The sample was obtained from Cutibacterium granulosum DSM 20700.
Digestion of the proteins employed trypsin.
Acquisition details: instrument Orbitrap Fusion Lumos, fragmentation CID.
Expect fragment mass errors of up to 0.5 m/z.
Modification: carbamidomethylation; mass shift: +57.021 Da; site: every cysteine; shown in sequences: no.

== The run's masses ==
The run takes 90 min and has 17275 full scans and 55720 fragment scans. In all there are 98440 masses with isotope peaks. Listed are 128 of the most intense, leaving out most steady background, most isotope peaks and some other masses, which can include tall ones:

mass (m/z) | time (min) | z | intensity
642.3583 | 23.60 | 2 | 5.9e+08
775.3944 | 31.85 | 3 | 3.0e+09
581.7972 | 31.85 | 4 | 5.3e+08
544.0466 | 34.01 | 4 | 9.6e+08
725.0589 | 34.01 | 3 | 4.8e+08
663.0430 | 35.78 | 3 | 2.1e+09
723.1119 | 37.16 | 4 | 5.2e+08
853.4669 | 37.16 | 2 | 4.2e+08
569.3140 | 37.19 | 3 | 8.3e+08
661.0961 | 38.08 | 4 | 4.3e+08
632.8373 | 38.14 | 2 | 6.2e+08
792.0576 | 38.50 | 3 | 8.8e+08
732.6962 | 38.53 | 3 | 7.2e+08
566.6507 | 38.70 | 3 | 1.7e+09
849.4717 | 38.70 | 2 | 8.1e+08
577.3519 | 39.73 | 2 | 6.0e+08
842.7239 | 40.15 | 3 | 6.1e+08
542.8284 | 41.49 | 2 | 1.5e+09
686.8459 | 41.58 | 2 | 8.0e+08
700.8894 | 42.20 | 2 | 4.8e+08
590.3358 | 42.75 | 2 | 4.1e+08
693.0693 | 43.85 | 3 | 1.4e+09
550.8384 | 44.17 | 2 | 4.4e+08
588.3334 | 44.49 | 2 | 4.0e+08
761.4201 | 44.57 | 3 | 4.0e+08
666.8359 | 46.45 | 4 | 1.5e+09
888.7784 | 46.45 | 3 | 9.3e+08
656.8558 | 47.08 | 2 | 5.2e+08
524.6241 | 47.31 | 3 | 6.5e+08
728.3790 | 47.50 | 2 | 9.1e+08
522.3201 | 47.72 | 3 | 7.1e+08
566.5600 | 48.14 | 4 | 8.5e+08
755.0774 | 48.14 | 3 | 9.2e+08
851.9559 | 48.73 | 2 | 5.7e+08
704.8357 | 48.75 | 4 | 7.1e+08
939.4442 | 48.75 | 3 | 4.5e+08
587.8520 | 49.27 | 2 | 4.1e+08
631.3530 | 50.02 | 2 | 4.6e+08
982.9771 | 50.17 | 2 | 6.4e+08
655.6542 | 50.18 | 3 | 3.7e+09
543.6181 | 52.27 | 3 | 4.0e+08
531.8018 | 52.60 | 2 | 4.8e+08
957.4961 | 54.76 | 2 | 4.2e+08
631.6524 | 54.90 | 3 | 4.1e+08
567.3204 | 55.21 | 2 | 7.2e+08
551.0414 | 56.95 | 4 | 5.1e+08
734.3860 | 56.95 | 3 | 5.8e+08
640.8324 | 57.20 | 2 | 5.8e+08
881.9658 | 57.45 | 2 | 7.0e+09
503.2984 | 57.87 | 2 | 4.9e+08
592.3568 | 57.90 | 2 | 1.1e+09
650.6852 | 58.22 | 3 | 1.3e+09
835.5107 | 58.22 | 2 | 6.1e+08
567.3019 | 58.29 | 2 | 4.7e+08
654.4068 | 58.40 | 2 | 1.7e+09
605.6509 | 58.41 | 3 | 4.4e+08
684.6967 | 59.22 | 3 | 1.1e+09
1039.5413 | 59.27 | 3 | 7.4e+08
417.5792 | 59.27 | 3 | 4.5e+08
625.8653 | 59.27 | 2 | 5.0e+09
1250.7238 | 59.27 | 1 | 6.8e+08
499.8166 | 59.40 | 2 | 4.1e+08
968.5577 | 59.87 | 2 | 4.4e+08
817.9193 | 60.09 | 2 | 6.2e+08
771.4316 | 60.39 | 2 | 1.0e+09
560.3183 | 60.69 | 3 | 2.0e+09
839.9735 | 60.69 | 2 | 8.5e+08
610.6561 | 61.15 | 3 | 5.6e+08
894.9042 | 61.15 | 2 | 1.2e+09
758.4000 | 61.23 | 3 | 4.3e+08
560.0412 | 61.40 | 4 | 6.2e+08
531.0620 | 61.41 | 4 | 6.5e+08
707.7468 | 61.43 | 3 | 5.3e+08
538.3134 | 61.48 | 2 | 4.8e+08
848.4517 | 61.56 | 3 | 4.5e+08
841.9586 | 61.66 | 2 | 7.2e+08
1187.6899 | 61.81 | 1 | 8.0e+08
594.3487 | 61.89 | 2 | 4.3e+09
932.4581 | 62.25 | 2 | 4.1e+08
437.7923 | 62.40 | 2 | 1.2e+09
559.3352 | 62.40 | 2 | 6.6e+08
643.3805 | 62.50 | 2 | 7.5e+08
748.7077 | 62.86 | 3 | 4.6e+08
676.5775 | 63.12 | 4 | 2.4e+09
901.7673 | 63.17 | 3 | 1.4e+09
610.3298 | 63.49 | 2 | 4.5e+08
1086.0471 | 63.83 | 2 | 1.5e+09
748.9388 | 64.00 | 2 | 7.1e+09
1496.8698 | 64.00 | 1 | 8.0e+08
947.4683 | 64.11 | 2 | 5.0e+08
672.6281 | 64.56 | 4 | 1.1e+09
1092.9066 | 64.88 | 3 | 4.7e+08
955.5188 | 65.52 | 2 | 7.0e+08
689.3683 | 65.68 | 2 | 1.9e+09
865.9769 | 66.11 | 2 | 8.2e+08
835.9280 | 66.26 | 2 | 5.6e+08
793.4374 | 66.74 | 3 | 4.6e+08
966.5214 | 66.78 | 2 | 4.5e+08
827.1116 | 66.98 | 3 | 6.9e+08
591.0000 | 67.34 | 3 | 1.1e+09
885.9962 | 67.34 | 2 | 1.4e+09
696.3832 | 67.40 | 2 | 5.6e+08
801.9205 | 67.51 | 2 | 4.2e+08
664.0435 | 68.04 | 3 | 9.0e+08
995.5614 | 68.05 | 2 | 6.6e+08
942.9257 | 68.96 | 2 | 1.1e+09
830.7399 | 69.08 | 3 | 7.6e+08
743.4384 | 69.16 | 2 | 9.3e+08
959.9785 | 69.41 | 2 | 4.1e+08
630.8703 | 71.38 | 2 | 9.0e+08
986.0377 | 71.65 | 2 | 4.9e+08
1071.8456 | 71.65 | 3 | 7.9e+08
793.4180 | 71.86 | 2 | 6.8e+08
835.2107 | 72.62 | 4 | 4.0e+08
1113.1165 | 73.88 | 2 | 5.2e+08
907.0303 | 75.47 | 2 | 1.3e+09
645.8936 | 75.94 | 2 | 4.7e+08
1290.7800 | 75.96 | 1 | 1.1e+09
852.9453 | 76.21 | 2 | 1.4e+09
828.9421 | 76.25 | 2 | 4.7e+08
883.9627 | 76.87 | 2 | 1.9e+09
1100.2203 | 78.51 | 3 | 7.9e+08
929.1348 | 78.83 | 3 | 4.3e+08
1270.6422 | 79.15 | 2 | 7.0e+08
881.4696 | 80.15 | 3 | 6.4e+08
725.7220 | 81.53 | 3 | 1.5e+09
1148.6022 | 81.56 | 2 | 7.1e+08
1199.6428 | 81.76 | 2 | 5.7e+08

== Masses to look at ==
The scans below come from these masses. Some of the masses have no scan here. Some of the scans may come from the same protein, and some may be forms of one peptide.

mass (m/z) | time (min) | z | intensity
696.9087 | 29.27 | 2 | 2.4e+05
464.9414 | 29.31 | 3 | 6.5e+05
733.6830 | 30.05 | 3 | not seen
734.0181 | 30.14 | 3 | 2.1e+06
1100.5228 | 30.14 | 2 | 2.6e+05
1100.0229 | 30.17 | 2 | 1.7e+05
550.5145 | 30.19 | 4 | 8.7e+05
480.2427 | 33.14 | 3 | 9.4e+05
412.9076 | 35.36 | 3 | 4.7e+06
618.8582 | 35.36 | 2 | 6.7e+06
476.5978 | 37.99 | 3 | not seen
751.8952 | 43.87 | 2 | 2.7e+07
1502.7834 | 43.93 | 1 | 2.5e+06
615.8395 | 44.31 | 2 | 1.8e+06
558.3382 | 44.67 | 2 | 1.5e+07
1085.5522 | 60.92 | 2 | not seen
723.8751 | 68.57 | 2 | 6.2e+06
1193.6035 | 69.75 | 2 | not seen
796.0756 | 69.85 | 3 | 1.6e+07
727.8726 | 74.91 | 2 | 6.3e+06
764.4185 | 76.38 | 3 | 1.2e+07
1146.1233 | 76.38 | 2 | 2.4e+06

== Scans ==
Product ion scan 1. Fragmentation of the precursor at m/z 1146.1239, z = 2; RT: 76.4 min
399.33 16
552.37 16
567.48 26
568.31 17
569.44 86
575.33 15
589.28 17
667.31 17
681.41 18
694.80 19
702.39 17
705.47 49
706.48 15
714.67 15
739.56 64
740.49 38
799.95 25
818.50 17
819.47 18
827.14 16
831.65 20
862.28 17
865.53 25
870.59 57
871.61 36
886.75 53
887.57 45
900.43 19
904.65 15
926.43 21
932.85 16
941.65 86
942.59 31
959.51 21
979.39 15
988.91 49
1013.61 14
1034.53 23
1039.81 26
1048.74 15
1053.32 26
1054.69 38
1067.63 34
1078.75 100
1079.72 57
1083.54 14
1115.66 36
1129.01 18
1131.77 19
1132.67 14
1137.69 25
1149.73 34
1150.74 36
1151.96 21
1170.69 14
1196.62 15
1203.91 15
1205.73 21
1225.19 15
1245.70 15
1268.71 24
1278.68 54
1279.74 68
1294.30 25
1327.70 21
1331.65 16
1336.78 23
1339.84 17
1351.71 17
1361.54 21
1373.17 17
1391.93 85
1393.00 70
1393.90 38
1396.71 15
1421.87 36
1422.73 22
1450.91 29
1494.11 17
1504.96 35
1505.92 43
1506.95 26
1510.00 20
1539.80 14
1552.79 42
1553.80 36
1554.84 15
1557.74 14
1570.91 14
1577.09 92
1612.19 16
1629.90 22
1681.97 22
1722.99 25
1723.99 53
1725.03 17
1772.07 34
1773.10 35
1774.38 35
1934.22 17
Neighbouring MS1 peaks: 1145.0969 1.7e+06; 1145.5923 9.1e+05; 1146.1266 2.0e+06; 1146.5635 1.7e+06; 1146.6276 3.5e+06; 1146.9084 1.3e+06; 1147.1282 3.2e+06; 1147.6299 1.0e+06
Fragment annotation:
569.44 → y5
575.33 → y11(2+)
589.28 → a5
739.56 → y7
740.49 → y7 iso1
870.59 → y8
871.61 → y8 iso1
886.75 → y17(2+)
900.43 → b8
941.65 → y9
942.59 → y9 iso1
988.91 → y19(2+)
1013.61 → b9
1053.32 → y20(2+)
1078.75 → y10
1079.72 → y10 iso1
1149.73 → y11
1278.68 → y12
1391.93 → y13
1393.00 → y13 iso1
1421.87 → b13
1422.73 → b13 iso1
1504.96 → y14
1552.79 → b14
1553.80 → b14 iso1
1722.99 → b16
1772.07 → y17
1773.10 → y17 iso1
What it could be: {"WEGFPVAILEAHAMGLPIIAR": "99%"}
From: Group 1 glycosyl transferase (H641_07722, U1F9J6)

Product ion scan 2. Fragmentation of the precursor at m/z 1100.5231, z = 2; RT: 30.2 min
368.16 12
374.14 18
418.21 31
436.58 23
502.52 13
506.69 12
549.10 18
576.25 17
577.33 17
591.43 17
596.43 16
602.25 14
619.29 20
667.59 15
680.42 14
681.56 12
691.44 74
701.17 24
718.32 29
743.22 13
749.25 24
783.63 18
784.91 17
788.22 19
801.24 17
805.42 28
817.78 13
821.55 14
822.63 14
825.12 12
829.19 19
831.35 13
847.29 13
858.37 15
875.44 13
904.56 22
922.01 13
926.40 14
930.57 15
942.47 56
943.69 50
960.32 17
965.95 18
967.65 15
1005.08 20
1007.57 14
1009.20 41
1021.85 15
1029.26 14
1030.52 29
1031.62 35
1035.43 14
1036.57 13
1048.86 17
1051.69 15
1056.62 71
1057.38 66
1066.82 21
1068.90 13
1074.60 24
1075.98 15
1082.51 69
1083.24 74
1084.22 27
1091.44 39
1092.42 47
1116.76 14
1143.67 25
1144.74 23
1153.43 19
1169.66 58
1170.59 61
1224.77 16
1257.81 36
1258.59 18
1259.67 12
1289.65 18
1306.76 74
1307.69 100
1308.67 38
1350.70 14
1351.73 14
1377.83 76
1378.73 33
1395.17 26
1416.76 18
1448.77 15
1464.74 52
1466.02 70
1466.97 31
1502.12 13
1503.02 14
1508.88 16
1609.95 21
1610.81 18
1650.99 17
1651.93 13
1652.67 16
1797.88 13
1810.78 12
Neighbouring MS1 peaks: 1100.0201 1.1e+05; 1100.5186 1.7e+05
Fragment annotation:
418.21 → b4-H2O
691.44 → y6
718.32 → b6-NH3
805.42 → y7 or b7-NH3
875.44 → b8-H2O
942.47 → y8
1030.52 → b9
1056.62 → y9
1091.44 → parent-H2O(2+)
1143.67 → b10
1169.66 → y10
1257.81 → b11
1289.65 → y11-NH3
1306.76 → y11
1377.83 → y12
1378.73 → y12 iso1
1464.74 → y13
1508.88 → b13
1609.95 → b14
1610.81 → b14 iso1
1650.99 → y14
1651.93 → y14 iso1
1797.88 → a16
What it could be: {"SNYALWSAHLNHNTSEAQR picked at isotope +1": "85%", "SNYALWSAHLN(deam)HNTSEAQR": "10%"}
From: Group 1 glycosyl transferase (H641_07722, U1F9J6)

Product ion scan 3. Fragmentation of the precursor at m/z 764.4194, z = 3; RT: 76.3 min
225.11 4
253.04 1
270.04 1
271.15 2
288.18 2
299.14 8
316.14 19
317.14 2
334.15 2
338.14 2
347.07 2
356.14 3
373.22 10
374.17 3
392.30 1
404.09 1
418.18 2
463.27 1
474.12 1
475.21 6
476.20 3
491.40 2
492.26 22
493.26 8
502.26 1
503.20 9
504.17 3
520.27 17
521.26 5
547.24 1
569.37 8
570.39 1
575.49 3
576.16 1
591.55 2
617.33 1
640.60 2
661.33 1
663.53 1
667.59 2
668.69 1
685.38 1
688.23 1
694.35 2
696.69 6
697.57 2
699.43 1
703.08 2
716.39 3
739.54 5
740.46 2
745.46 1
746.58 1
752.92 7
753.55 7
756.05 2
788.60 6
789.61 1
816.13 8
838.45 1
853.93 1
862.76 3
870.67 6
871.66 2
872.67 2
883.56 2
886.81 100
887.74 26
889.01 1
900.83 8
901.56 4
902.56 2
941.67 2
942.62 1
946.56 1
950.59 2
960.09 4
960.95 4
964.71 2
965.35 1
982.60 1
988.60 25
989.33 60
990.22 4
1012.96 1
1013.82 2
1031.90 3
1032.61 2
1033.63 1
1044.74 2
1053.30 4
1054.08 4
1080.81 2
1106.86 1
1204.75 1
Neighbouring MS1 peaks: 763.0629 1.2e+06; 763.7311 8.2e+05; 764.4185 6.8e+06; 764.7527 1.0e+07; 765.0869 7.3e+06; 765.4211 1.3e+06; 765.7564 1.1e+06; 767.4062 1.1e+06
Same neutral mass as scan 1, in a different charge state and at about the same time. Shared peaks include that scan's y5, y7, y8, y11(2+), y17(2+), y19(2+) and y20(2+).
Fragment annotation:
288.18 → a2
299.14 → b2-NH3
316.14 → b2
373.22 → b3
374.17 → b3 iso1
492.26 → a4
503.20 → b4-NH3
504.17 → b4-NH3 iso1
520.27 → b4
521.26 → b4 iso1
569.37 → y5
570.39 → y5 iso1
575.49 → y11(2+)
716.39 → b6
739.54 → y7
740.46 → y7 iso1
752.92 → y14(2+)
788.60 → y15(2+)
870.67 → y8
871.66 → y8 iso1
886.81 → y17(2+)
901.56 → b17-H2O(2+)
960.09 → y18(2+)
988.60 → y19(2+)
1053.30 → y20(2+)
What it could be: {"WEGFPVAILEAHAMGLPIIAR": "99%"}
From: Group 1 glycosyl transferase (H641_07722, U1F9J6)

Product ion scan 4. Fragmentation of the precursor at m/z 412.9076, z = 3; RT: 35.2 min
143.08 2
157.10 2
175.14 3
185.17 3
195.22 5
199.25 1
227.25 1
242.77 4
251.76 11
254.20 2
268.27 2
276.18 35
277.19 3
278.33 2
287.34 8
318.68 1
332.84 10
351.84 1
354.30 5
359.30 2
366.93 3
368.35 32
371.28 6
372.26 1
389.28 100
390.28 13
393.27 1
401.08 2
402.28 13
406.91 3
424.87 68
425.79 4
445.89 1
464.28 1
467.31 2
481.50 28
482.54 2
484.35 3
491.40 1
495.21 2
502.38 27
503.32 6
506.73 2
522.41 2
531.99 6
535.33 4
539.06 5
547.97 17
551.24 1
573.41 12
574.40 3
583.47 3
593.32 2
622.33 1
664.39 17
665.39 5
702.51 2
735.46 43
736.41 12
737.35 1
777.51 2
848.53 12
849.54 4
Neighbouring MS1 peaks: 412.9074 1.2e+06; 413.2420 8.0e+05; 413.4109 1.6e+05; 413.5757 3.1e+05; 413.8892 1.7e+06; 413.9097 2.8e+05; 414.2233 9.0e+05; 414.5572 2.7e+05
Fragment annotation:
143.08 → b2
175.14 → y1
195.22 → y3(2+)
251.76 → y4(2+)
276.18 → y2
287.34 → y5(2+)
332.84 → b7(2+)
368.35 → b8(2+)
371.28 → y3-H2O
372.26 → y3-H2O iso1
389.28 → y3
390.28 → y3 iso1
424.87 → b9(2+)
481.50 → b10(2+)
484.35 → y4-H2O
502.38 → y4
503.32 → y4 iso1
531.99 → b11(2+)
535.33 → b6
547.97 → y10(2+)
573.41 → y5
583.47 → y11(2+)
664.39 → b7
665.39 → b7 iso1
735.46 → b8
736.41 → b8 iso1
848.53 → b9
849.54 → b9 iso1
What it could be: {"AAIHAAEALLTR": "99%"}
From: Group 1 glycosyl transferase (H641_07722, U1F9J6)

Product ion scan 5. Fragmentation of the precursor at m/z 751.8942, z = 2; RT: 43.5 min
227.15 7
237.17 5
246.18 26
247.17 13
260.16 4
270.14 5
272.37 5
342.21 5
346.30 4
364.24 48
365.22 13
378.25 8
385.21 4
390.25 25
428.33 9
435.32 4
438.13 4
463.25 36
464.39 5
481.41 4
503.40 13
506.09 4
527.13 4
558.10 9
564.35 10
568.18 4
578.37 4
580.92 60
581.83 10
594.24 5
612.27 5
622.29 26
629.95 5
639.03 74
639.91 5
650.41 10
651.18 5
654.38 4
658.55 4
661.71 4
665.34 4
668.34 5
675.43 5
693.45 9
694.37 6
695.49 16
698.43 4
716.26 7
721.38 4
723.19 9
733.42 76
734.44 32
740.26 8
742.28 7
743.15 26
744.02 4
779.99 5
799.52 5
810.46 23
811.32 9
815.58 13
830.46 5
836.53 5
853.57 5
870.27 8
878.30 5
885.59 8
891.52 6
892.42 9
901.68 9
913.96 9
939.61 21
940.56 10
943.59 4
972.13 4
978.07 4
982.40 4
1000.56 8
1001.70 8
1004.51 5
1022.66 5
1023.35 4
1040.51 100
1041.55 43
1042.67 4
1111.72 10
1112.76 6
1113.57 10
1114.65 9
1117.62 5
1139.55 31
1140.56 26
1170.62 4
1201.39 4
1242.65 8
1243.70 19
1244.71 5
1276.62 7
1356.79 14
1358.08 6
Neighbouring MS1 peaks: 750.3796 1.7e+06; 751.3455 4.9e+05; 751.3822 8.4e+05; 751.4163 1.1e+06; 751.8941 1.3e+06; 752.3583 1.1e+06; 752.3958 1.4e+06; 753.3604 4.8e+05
Fragment annotation:
227.15 → b2
346.30 → b3-H2O
364.24 → b3
365.22 → b3 iso1
390.25 → y4
435.32 → a4
463.25 → b4
464.39 → b4 iso1
503.40 → y5
564.35 → b5
639.03 → y11(2+)
650.41 → y6
675.43 → b6-H2O
693.45 → b6
695.49 → y12(2+)
743.15 → parent-H2O(2+)
810.46 → y7
811.32 → y7 iso1
853.57 → b7
939.61 → y8
940.56 → y8 iso1
1000.56 → b8
1040.51 → y9
1041.55 → y9 iso1
1113.57 → b9
1139.55 → y10
1140.56 → y10 iso1
1170.62 → b10
1276.62 → y11
What it could be: {"ILHVTECFLGGTR": "99%"}
From: Group 1 glycosyl transferase (H641_07722, U1F9J6)

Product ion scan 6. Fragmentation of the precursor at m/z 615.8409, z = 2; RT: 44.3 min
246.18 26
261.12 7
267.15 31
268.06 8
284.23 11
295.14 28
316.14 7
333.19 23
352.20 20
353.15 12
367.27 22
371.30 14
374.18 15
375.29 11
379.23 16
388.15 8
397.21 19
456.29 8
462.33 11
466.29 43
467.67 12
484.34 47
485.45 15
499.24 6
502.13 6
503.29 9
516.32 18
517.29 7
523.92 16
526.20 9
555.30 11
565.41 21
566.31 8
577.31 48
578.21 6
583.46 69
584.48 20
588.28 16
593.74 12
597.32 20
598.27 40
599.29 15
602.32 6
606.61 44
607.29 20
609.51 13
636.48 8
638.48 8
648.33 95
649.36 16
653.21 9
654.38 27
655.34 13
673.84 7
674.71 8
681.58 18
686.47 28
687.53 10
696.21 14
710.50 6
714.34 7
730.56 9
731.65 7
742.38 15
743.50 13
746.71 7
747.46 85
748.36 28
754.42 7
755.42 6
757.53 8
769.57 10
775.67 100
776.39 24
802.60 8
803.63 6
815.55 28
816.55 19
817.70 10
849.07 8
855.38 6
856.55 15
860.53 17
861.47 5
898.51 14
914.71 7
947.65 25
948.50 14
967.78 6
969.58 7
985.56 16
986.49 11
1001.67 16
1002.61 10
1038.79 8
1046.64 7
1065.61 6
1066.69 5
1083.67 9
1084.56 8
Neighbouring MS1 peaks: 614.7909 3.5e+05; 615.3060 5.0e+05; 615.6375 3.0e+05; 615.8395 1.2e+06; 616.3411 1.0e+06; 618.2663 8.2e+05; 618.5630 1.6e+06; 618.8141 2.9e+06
Fragment annotation:
246.18 → y2
284.23 → b3
333.19 → y3
371.30 → b4
374.18 → y7(2+)
456.29 → a5
462.33 → y4
466.29 → b5-H2O
484.34 → b5
485.45 → b5 iso1
523.92 → y10(2+)
565.41 → b6-H2O
566.31 → b6-H2O iso1
577.31 → y5
578.21 → y5 iso1
583.46 → b6
584.48 → b6 iso1
606.61 → parent-H2O(2+)
636.48 → b7-H2O
648.33 → y6
649.36 → y6 iso1
654.38 → b7
655.34 → b7 iso1
747.46 → y7
748.36 → y7 iso1
769.57 → b8
860.53 → y8
861.47 → y8 iso1
898.51 → b9
947.65 → y9
948.50 → y9 iso1
985.56 → b10
986.49 → b10 iso1
1046.64 → y10
What it could be: {"ALVSLVADESAR": "99%"}
From: Group 1 glycosyl transferase (H641_07722, U1F9J6)

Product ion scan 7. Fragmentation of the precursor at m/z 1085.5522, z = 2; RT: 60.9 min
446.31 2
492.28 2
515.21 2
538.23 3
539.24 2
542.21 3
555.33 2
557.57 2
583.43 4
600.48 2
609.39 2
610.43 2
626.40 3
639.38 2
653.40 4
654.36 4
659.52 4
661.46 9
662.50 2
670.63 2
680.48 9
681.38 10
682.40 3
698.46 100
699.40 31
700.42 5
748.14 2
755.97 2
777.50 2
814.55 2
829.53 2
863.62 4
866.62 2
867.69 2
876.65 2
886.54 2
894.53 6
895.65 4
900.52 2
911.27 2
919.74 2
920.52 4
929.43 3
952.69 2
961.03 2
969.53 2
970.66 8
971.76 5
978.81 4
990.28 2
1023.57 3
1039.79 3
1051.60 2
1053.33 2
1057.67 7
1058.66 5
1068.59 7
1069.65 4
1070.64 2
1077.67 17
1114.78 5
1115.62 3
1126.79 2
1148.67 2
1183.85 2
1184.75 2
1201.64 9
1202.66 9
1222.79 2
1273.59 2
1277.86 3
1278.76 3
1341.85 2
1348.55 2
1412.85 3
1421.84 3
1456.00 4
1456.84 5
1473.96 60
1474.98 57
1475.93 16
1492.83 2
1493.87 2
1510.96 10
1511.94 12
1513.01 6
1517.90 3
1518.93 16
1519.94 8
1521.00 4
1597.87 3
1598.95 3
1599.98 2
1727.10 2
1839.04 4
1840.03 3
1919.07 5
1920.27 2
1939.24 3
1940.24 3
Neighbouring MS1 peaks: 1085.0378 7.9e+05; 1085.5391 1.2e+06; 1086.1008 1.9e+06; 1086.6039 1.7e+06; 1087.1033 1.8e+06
Fragment annotation:
555.33 → b5-H2O
863.62 → y16(2+)
929.43 → b8
970.66 → y18(2+)
1597.87 → y15
1839.04 → y17
What it could be: {"ETTIQWIGDGDPDGVAALRR": "90%"}
From: Group 1 glycosyl transferase (H641_07722, U1F9J6)

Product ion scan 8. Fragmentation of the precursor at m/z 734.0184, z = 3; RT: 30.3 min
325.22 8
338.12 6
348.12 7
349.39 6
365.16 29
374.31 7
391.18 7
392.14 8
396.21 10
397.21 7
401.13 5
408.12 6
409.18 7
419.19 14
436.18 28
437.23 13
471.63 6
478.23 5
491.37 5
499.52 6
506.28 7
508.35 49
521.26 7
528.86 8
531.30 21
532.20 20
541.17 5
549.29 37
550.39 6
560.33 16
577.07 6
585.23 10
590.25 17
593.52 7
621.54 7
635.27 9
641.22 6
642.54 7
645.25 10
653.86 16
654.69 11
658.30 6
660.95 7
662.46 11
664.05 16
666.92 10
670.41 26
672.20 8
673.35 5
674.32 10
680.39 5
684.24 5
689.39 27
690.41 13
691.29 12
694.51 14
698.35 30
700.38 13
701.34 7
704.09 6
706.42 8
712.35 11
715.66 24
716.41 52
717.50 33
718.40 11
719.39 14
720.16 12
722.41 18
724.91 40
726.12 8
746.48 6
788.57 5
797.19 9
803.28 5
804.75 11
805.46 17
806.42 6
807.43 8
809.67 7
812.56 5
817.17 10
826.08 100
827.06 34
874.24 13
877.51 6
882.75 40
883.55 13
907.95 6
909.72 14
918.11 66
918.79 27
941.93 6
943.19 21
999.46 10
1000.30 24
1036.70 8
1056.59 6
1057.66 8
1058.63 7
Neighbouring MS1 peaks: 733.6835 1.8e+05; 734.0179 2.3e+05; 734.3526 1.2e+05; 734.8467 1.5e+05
Fragment annotation:
348.12 → b3-NH3
365.16 → b3
374.31 → y3
419.19 → b4-NH3
436.18 → b4
528.86 → y9(2+)
531.30 → b5-H2O
549.29 → b5
550.39 → b5 iso1
585.23 → y10(2+)
590.25 → y5
653.86 → y11(2+)
674.32 → y6-NH3
805.46 → y7 or b14(2+)
826.08 → y14(2+)
882.75 → y15(2+)
918.11 → y16(2+)
999.46 → y17(2+)
What it could be: {"SNYALWSAHLNHNTSEAQR picked at isotope +1": "98%"}
From: Group 1 glycosyl transferase (H641_07722, U1F9J6)

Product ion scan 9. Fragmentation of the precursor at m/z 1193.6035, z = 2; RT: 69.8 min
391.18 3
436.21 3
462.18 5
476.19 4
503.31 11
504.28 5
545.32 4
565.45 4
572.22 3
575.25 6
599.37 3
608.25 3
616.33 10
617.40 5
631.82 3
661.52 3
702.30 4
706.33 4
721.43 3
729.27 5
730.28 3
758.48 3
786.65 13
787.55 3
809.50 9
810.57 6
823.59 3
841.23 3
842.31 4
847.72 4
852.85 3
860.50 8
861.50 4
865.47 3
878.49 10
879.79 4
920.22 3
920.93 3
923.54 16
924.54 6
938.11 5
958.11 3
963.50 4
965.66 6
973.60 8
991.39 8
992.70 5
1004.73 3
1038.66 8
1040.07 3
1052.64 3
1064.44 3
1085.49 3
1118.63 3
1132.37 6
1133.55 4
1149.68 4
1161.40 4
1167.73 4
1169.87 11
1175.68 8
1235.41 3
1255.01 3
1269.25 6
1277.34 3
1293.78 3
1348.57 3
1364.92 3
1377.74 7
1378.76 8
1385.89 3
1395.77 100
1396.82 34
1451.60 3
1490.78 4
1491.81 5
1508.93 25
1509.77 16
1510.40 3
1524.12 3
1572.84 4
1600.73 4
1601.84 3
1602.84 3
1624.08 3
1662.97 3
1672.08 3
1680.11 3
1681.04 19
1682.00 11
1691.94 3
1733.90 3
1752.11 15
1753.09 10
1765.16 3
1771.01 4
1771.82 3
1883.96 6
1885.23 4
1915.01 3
Fragment annotation:
503.31 → y5
599.37 → y6-NH3
616.33 → y6
706.33 → b7
786.65 → y8
787.55 → y8 iso1
860.50 → b9-H2O
861.50 → b9-H2O iso1
878.49 → b9
923.54 → y9
924.54 → y9 iso1
963.50 → a10
973.60 → b10-H2O
1038.66 → y10
1169.87 → y11
1377.74 → y13-H2O
1378.76 → y13-NH3
1395.77 → y13
1396.82 → y13 iso1
1490.78 → y14-H2O
1491.81 → y14-NH3
1508.93 → y14
1509.77 → y14 iso1
1572.84 → a15
1600.73 → b15
1601.84 → b15 iso1
1662.97 → y16-H2O
1681.04 → y16
1682.00 → y16 iso1
1733.90 → y17-H2O
1752.11 → y17
1753.09 → y17 iso1
1771.01 → b17
1771.82 → b17 iso1
1883.96 → b18
1915.01 → y18
What it could be: {"SAILSYAGDIPEMDHGLLGTLGR": "90%"}
From: Group 1 glycosyl transferase (H641_07722, U1F9J6)

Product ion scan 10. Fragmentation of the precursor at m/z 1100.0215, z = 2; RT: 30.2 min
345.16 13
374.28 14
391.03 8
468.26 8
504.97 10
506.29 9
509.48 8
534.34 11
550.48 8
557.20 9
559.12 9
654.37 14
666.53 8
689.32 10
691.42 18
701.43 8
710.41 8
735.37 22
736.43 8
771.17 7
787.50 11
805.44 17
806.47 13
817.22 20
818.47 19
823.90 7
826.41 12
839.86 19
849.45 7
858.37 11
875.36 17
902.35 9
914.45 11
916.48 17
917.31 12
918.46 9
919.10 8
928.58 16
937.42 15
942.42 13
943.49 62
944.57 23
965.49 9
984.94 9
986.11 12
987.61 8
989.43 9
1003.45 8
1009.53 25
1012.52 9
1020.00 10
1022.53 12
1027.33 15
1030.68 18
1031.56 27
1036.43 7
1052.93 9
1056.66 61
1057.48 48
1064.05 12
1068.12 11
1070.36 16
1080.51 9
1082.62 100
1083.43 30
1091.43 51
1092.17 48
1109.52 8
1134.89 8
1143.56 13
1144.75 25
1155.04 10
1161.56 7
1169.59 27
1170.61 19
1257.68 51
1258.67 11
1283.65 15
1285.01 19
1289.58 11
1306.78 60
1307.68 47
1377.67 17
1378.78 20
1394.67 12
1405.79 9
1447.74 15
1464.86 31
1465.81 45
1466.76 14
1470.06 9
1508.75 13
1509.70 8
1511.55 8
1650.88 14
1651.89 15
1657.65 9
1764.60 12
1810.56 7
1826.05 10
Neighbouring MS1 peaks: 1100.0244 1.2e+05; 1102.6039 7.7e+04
Fragment annotation:
374.28 → y3
691.42 → y6
735.37 → b6
736.43 → b6 iso1
787.50 → y7-H2O
805.44 → y7 or b7-NH3
875.36 → b8-H2O
942.42 → y8
1012.52 → b9-H2O
1030.68 → b9
1056.66 → y9
1057.48 → y9 iso1
1091.43 → parent-H2O(2+)
1143.56 → b10
1169.59 → y10
1170.61 → y10 iso1
1257.68 → b11
1258.67 → b11 iso1
1306.78 → y11
1307.68 → y11 iso1
1377.67 → y12 or b12-NH3
1394.67 → b12
1447.74 → y13-NH3
1464.86 → y13
1508.75 → b13
1509.70 → b13 iso1
1650.88 → y14
1651.89 → y14 iso1
1826.05 → b16
What it could be: {"SNYALWSAHLNHNTSEAQR": "99%"}
From: Group 1 glycosyl transferase (H641_07722, U1F9J6)

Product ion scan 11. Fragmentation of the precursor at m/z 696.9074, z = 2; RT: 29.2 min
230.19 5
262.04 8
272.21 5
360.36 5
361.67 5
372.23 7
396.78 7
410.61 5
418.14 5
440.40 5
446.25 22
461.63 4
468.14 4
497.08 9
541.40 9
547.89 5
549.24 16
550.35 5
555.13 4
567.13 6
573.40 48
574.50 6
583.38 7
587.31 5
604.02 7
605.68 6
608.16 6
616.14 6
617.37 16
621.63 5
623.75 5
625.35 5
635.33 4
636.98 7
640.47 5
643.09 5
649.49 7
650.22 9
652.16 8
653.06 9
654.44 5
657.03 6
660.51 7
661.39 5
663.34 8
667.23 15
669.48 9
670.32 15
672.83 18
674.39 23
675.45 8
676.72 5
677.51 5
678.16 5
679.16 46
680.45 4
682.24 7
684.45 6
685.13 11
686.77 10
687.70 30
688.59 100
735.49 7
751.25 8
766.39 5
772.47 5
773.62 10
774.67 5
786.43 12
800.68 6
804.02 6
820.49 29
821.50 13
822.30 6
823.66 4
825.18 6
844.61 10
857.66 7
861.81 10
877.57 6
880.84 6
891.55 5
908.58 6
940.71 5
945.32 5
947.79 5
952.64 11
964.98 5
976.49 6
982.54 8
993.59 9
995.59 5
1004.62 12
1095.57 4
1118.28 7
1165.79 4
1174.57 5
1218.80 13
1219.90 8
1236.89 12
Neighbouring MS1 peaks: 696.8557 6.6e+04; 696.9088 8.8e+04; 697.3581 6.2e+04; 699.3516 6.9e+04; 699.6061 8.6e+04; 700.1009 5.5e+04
Against scan 4, this peptide measures about 156.10 Da heavier. The peaks in common include that scan's y5. Moved by the same mass: that scan's b7 to 820.49 (b8 here), b8 to 891.55 (b9 here), b9 to 1004.62 (b10 here).
Fragment annotation:
573.40 → y5
574.50 → y5 iso1
674.39 → b7-NH3
675.45 → b7-NH3 iso1
684.45 → y6-H2O
687.70 → parent-H2O(2+)
773.62 → y7
774.67 → y7 iso1
820.49 → b8
821.50 → b8 iso1
844.61 → y8
891.55 → b9
1004.62 → b10
1165.79 → y11
1218.80 → b12
1219.90 → b12 iso1
1236.89 → y12
What it could be: {"RAAIHAAEALLTR": "90%"}
From: Group 1 glycosyl transferase (H641_07722, U1F9J6)

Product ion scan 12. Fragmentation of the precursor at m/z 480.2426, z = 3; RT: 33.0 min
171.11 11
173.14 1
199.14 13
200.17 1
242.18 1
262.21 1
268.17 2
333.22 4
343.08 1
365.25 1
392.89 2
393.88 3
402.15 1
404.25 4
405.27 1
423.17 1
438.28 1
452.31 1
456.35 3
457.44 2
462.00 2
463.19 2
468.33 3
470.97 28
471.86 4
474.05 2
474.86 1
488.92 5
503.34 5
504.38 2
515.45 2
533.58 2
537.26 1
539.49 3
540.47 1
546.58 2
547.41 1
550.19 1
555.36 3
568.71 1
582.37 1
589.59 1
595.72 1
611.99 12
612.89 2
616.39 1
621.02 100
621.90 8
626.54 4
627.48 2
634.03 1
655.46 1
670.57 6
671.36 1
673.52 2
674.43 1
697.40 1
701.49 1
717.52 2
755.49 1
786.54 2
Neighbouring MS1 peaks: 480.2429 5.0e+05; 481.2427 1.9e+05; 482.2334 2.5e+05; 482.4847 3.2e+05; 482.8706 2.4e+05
Fragment annotation:
171.11 → a2
199.14 → b2
488.92 → y8(2+)
539.49 → y9(2+)
611.99 → y10-H2O(2+)
621.02 → y10(2+)
670.57 → y11(2+)
What it could be: {"VVYTPHAYGFER": "85%", "other": "15%"}
From: Group 1 glycosyl transferase (H641_07722, U1F9J6)

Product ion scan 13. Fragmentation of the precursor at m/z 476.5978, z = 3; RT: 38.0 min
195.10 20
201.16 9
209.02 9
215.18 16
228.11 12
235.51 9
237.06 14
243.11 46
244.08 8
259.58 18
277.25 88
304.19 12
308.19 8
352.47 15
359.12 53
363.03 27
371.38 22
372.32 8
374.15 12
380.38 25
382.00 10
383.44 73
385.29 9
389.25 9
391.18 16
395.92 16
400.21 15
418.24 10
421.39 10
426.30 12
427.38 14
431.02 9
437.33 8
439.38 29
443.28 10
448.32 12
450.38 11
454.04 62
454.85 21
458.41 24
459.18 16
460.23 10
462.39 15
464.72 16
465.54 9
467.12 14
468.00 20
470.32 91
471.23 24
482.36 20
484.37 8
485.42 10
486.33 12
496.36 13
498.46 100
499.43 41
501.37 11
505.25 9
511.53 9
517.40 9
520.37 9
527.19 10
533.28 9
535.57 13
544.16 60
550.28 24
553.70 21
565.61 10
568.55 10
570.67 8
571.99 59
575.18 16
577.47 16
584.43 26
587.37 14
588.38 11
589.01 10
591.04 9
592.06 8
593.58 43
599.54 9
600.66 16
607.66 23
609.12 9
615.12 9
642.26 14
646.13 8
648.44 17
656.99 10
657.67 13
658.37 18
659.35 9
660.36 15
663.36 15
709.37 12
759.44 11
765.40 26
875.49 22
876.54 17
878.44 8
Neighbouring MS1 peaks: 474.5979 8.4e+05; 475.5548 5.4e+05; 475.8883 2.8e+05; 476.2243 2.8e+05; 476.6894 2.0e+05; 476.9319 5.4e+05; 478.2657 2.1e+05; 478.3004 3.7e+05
Fragment annotation:
228.11 → y2-H2O
243.11 → b2
277.25 → y5(2+)
359.12 → y3
383.44 → y7(2+)
496.36 → y4
544.16 → y10(2+)
550.28 → b5
593.58 → y11(2+)
663.36 → b6
765.40 → y7
875.49 → b8
878.44 → y8
What it could be: {"LEVHALPDGHLAR": "99%"}
From: Group 1 glycosyl transferase (H641_07722, U1F9J6)

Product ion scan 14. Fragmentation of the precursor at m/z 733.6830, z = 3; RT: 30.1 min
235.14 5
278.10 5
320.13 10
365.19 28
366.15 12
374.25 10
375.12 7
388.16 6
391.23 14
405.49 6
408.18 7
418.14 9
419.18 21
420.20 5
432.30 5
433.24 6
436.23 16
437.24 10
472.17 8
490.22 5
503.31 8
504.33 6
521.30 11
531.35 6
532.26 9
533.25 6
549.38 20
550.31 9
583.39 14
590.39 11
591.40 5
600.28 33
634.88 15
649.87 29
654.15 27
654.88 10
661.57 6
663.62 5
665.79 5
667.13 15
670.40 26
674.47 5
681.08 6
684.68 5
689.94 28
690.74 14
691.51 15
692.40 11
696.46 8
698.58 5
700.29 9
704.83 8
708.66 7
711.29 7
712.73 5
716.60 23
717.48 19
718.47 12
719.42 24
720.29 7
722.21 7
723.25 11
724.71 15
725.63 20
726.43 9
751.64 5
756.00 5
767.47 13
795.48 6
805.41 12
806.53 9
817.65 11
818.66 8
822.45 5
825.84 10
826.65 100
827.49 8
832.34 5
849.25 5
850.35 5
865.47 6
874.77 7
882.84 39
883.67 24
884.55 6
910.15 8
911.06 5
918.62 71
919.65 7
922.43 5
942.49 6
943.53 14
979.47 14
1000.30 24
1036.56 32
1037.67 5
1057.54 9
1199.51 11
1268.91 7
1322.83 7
The same neutral mass as scan 10, at another charge and at about the same time. The peaks in common include scan 10's y3, y6 and y8.
Fragment annotation:
365.19 → b3
374.25 → y3
418.14 → b4-H2O
419.18 → b4-NH3
420.20 → b4-NH3 iso1
436.23 → b4
503.31 → y4
521.30 → a5
531.35 → b5-H2O
532.26 → b5-NH3
549.38 → b5
550.31 → b5 iso1
590.39 → y5
591.40 → y5 iso1
654.15 → y11(2+)
674.47 → y6-NH3
691.51 → y6
805.41 → y7 or b14(2+)
822.45 → b7
825.84 → y14(2+)
849.25 → b15(2+)
882.84 → y15(2+)
942.49 → y8
What it could be: {"SNYALWSAHLNHNTSEAQR": "99%"}
From: Group 1 glycosyl transferase (H641_07722, U1F9J6)

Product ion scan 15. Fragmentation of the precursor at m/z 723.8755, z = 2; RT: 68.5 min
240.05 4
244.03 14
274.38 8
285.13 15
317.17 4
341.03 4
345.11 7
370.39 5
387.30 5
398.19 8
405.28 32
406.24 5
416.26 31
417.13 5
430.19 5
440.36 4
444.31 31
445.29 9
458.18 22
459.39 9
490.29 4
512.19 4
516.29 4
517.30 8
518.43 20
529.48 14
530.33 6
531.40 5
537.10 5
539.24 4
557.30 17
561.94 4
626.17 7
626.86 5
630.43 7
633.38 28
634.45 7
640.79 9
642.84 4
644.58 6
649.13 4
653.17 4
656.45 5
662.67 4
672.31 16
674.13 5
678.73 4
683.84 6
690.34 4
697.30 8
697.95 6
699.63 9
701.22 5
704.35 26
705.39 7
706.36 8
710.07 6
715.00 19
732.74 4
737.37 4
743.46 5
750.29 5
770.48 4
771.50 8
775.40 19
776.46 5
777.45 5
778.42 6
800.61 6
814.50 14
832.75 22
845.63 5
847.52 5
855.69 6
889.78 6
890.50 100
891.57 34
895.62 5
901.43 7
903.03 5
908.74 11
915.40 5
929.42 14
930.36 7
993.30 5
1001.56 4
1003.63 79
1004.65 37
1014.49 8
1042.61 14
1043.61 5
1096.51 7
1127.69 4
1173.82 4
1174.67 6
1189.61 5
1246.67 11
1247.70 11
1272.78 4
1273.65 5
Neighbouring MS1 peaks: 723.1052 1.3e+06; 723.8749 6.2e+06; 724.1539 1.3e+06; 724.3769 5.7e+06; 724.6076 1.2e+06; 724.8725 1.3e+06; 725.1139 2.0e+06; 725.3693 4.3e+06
Fragment annotation:
274.38 → y2
387.30 → y3-H2O
405.28 → y3
406.24 → y3 iso1
416.26 → a4
444.31 → b4
445.29 → b4 iso1
518.43 → y4
529.48 → a5
557.30 → b5
633.38 → y5
634.45 → y5 iso1
672.31 → b6
704.35 → y6
705.39 → y6 iso1
715.00 → parent-H2O(2+)
743.46 → b7
775.40 → y7
776.46 → y7 iso1
814.50 → b8
890.50 → y8
891.57 → y8 iso1
929.42 → b9
930.36 → b9 iso1
1003.63 → y9
1004.65 → y9 iso1
1042.61 → b10
1043.61 → b10 iso1
1189.61 → y10
1246.67 → y11
1247.70 → y11 iso1
1272.78 → b12
What it could be: {"VTGWLDAADIMVR": "99%"}
From: Group 1 glycosyl transferase (H641_07722, U1F9J6)

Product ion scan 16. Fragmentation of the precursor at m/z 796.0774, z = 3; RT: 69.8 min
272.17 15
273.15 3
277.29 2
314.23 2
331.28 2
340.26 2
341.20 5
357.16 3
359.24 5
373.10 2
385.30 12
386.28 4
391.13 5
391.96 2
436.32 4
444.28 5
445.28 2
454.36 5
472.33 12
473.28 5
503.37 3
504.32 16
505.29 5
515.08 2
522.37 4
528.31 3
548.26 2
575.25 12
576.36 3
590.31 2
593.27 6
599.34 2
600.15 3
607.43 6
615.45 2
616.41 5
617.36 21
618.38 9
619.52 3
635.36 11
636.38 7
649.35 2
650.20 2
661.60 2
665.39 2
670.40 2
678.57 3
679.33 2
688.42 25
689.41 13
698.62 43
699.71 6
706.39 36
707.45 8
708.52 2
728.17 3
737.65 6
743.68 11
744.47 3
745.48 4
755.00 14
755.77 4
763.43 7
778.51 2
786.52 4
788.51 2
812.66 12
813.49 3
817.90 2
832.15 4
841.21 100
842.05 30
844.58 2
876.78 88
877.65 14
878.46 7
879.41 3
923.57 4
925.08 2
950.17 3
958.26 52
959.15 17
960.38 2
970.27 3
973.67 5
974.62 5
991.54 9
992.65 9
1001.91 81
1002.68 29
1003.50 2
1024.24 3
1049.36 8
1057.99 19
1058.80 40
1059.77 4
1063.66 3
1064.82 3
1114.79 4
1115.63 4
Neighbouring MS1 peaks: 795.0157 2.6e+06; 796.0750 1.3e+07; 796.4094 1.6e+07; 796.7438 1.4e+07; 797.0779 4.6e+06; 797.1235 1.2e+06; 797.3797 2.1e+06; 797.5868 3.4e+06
The same neutral mass as scan 9, in a different charge state and at about the same time. The peaks in common include scan 9's b7, y5, y6, y8 and y9.
Fragment annotation:
272.17 → b3
385.30 → b4
386.28 → b4 iso1
472.33 → b5
503.37 → y5
599.34 → y6-NH3
616.41 → y6
617.36 → b6-H2O
618.38 → b6-H2O iso1
635.36 → b6
688.42 → b7-H2O
689.41 → b7-H2O iso1
698.62 → y13(2+)
706.39 → b7
707.45 → b7 iso1
743.68 → y21(3+)
755.00 → y14(2+)
763.43 → b8
786.52 → y8
812.66 → y15(2+)
841.21 → y16(2+)
876.78 → y17(2+)
923.57 → y9
958.26 → y18(2+)
991.54 → b10
992.65 → y19-H2O(2+)
1001.91 → y19(2+)
1057.99 → y20(2+)
What it could be: {"SAILSYAGDIPEMDHGLLGTLGR": "99%"}
From: Group 1 glycosyl transferase (H641_07722, U1F9J6)

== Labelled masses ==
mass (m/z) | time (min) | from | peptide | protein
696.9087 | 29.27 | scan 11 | RAAIHAAEALLTR | Group 1 glycosyl transferase (U1F9J6)
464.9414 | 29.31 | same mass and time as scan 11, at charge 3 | RAAIHAAEALLTR | Group 1 glycosyl transferase (U1F9J6)
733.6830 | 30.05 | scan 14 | SNYALWSAHLNHNTSEAQR | Group 1 glycosyl transferase (U1F9J6)
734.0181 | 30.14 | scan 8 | SNYALWSAHLNHNTSEAQR picked at isotope +1 | Group 1 glycosyl transferase (U1F9J6)
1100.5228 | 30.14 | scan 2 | SNYALWSAHLNHNTSEAQR picked at isotope +1 | Group 1 glycosyl transferase (U1F9J6)
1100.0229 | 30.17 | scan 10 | SNYALWSAHLNHNTSEAQR | Group 1 glycosyl transferase (U1F9J6)
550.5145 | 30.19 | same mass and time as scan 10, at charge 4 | SNYALWSAHLNHNTSEAQR | Group 1 glycosyl transferase (U1F9J6)
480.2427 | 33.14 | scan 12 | VVYTPHAYGFER | Group 1 glycosyl transferase (U1F9J6)
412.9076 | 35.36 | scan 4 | AAIHAAEALLTR | Group 1 glycosyl transferase (U1F9J6)
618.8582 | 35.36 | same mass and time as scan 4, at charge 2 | AAIHAAEALLTR | Group 1 glycosyl transferase (U1F9J6)
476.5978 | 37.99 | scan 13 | LEVHALPDGHLAR | Group 1 glycosyl transferase (U1F9J6)
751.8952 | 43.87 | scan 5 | ILHVTECFLGGTR | Group 1 glycosyl transferase (U1F9J6)
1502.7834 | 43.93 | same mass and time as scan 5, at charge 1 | ILHVTECFLGGTR | Group 1 glycosyl transferase (U1F9J6)
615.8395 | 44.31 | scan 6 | ALVSLVADESAR | Group 1 glycosyl transferase (U1F9J6)
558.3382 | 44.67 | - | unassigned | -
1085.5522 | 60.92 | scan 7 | ETTIQWIGDGDPDGVAALRR | Group 1 glycosyl transferase (U1F9J6)
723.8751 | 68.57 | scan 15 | VTGWLDAADIMVR | Group 1 glycosyl transferase (U1F9J6)
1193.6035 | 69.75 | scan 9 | SAILSYAGDIPEMDHGLLGTLGR | Group 1 glycosyl transferase (U1F9J6)
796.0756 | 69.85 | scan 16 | SAILSYAGDIPEMDHGLLGTLGR | Group 1 glycosyl transferase (U1F9J6)
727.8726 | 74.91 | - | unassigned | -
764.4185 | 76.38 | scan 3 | WEGFPVAILEAHAMGLPIIAR | Group 1 glycosyl transferase (U1F9J6)
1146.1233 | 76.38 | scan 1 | WEGFPVAILEAHAMGLPIIAR | Group 1 glycosyl transferase (U1F9J6)

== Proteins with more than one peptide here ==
- Scans 1, 2, 3, 4, 5, 6, 7, 8, 9, 10, 11, 12, 13, 14, 15 and 16: 11 peptides of Group 1 glycosyl transferase (H641_07722, U1F9J6). These scans cover residues 18-53, 66-78, 117-128, 136-148, 226-245, 250-262, 275-295, 318-329 and 331-349 of its 372 residues.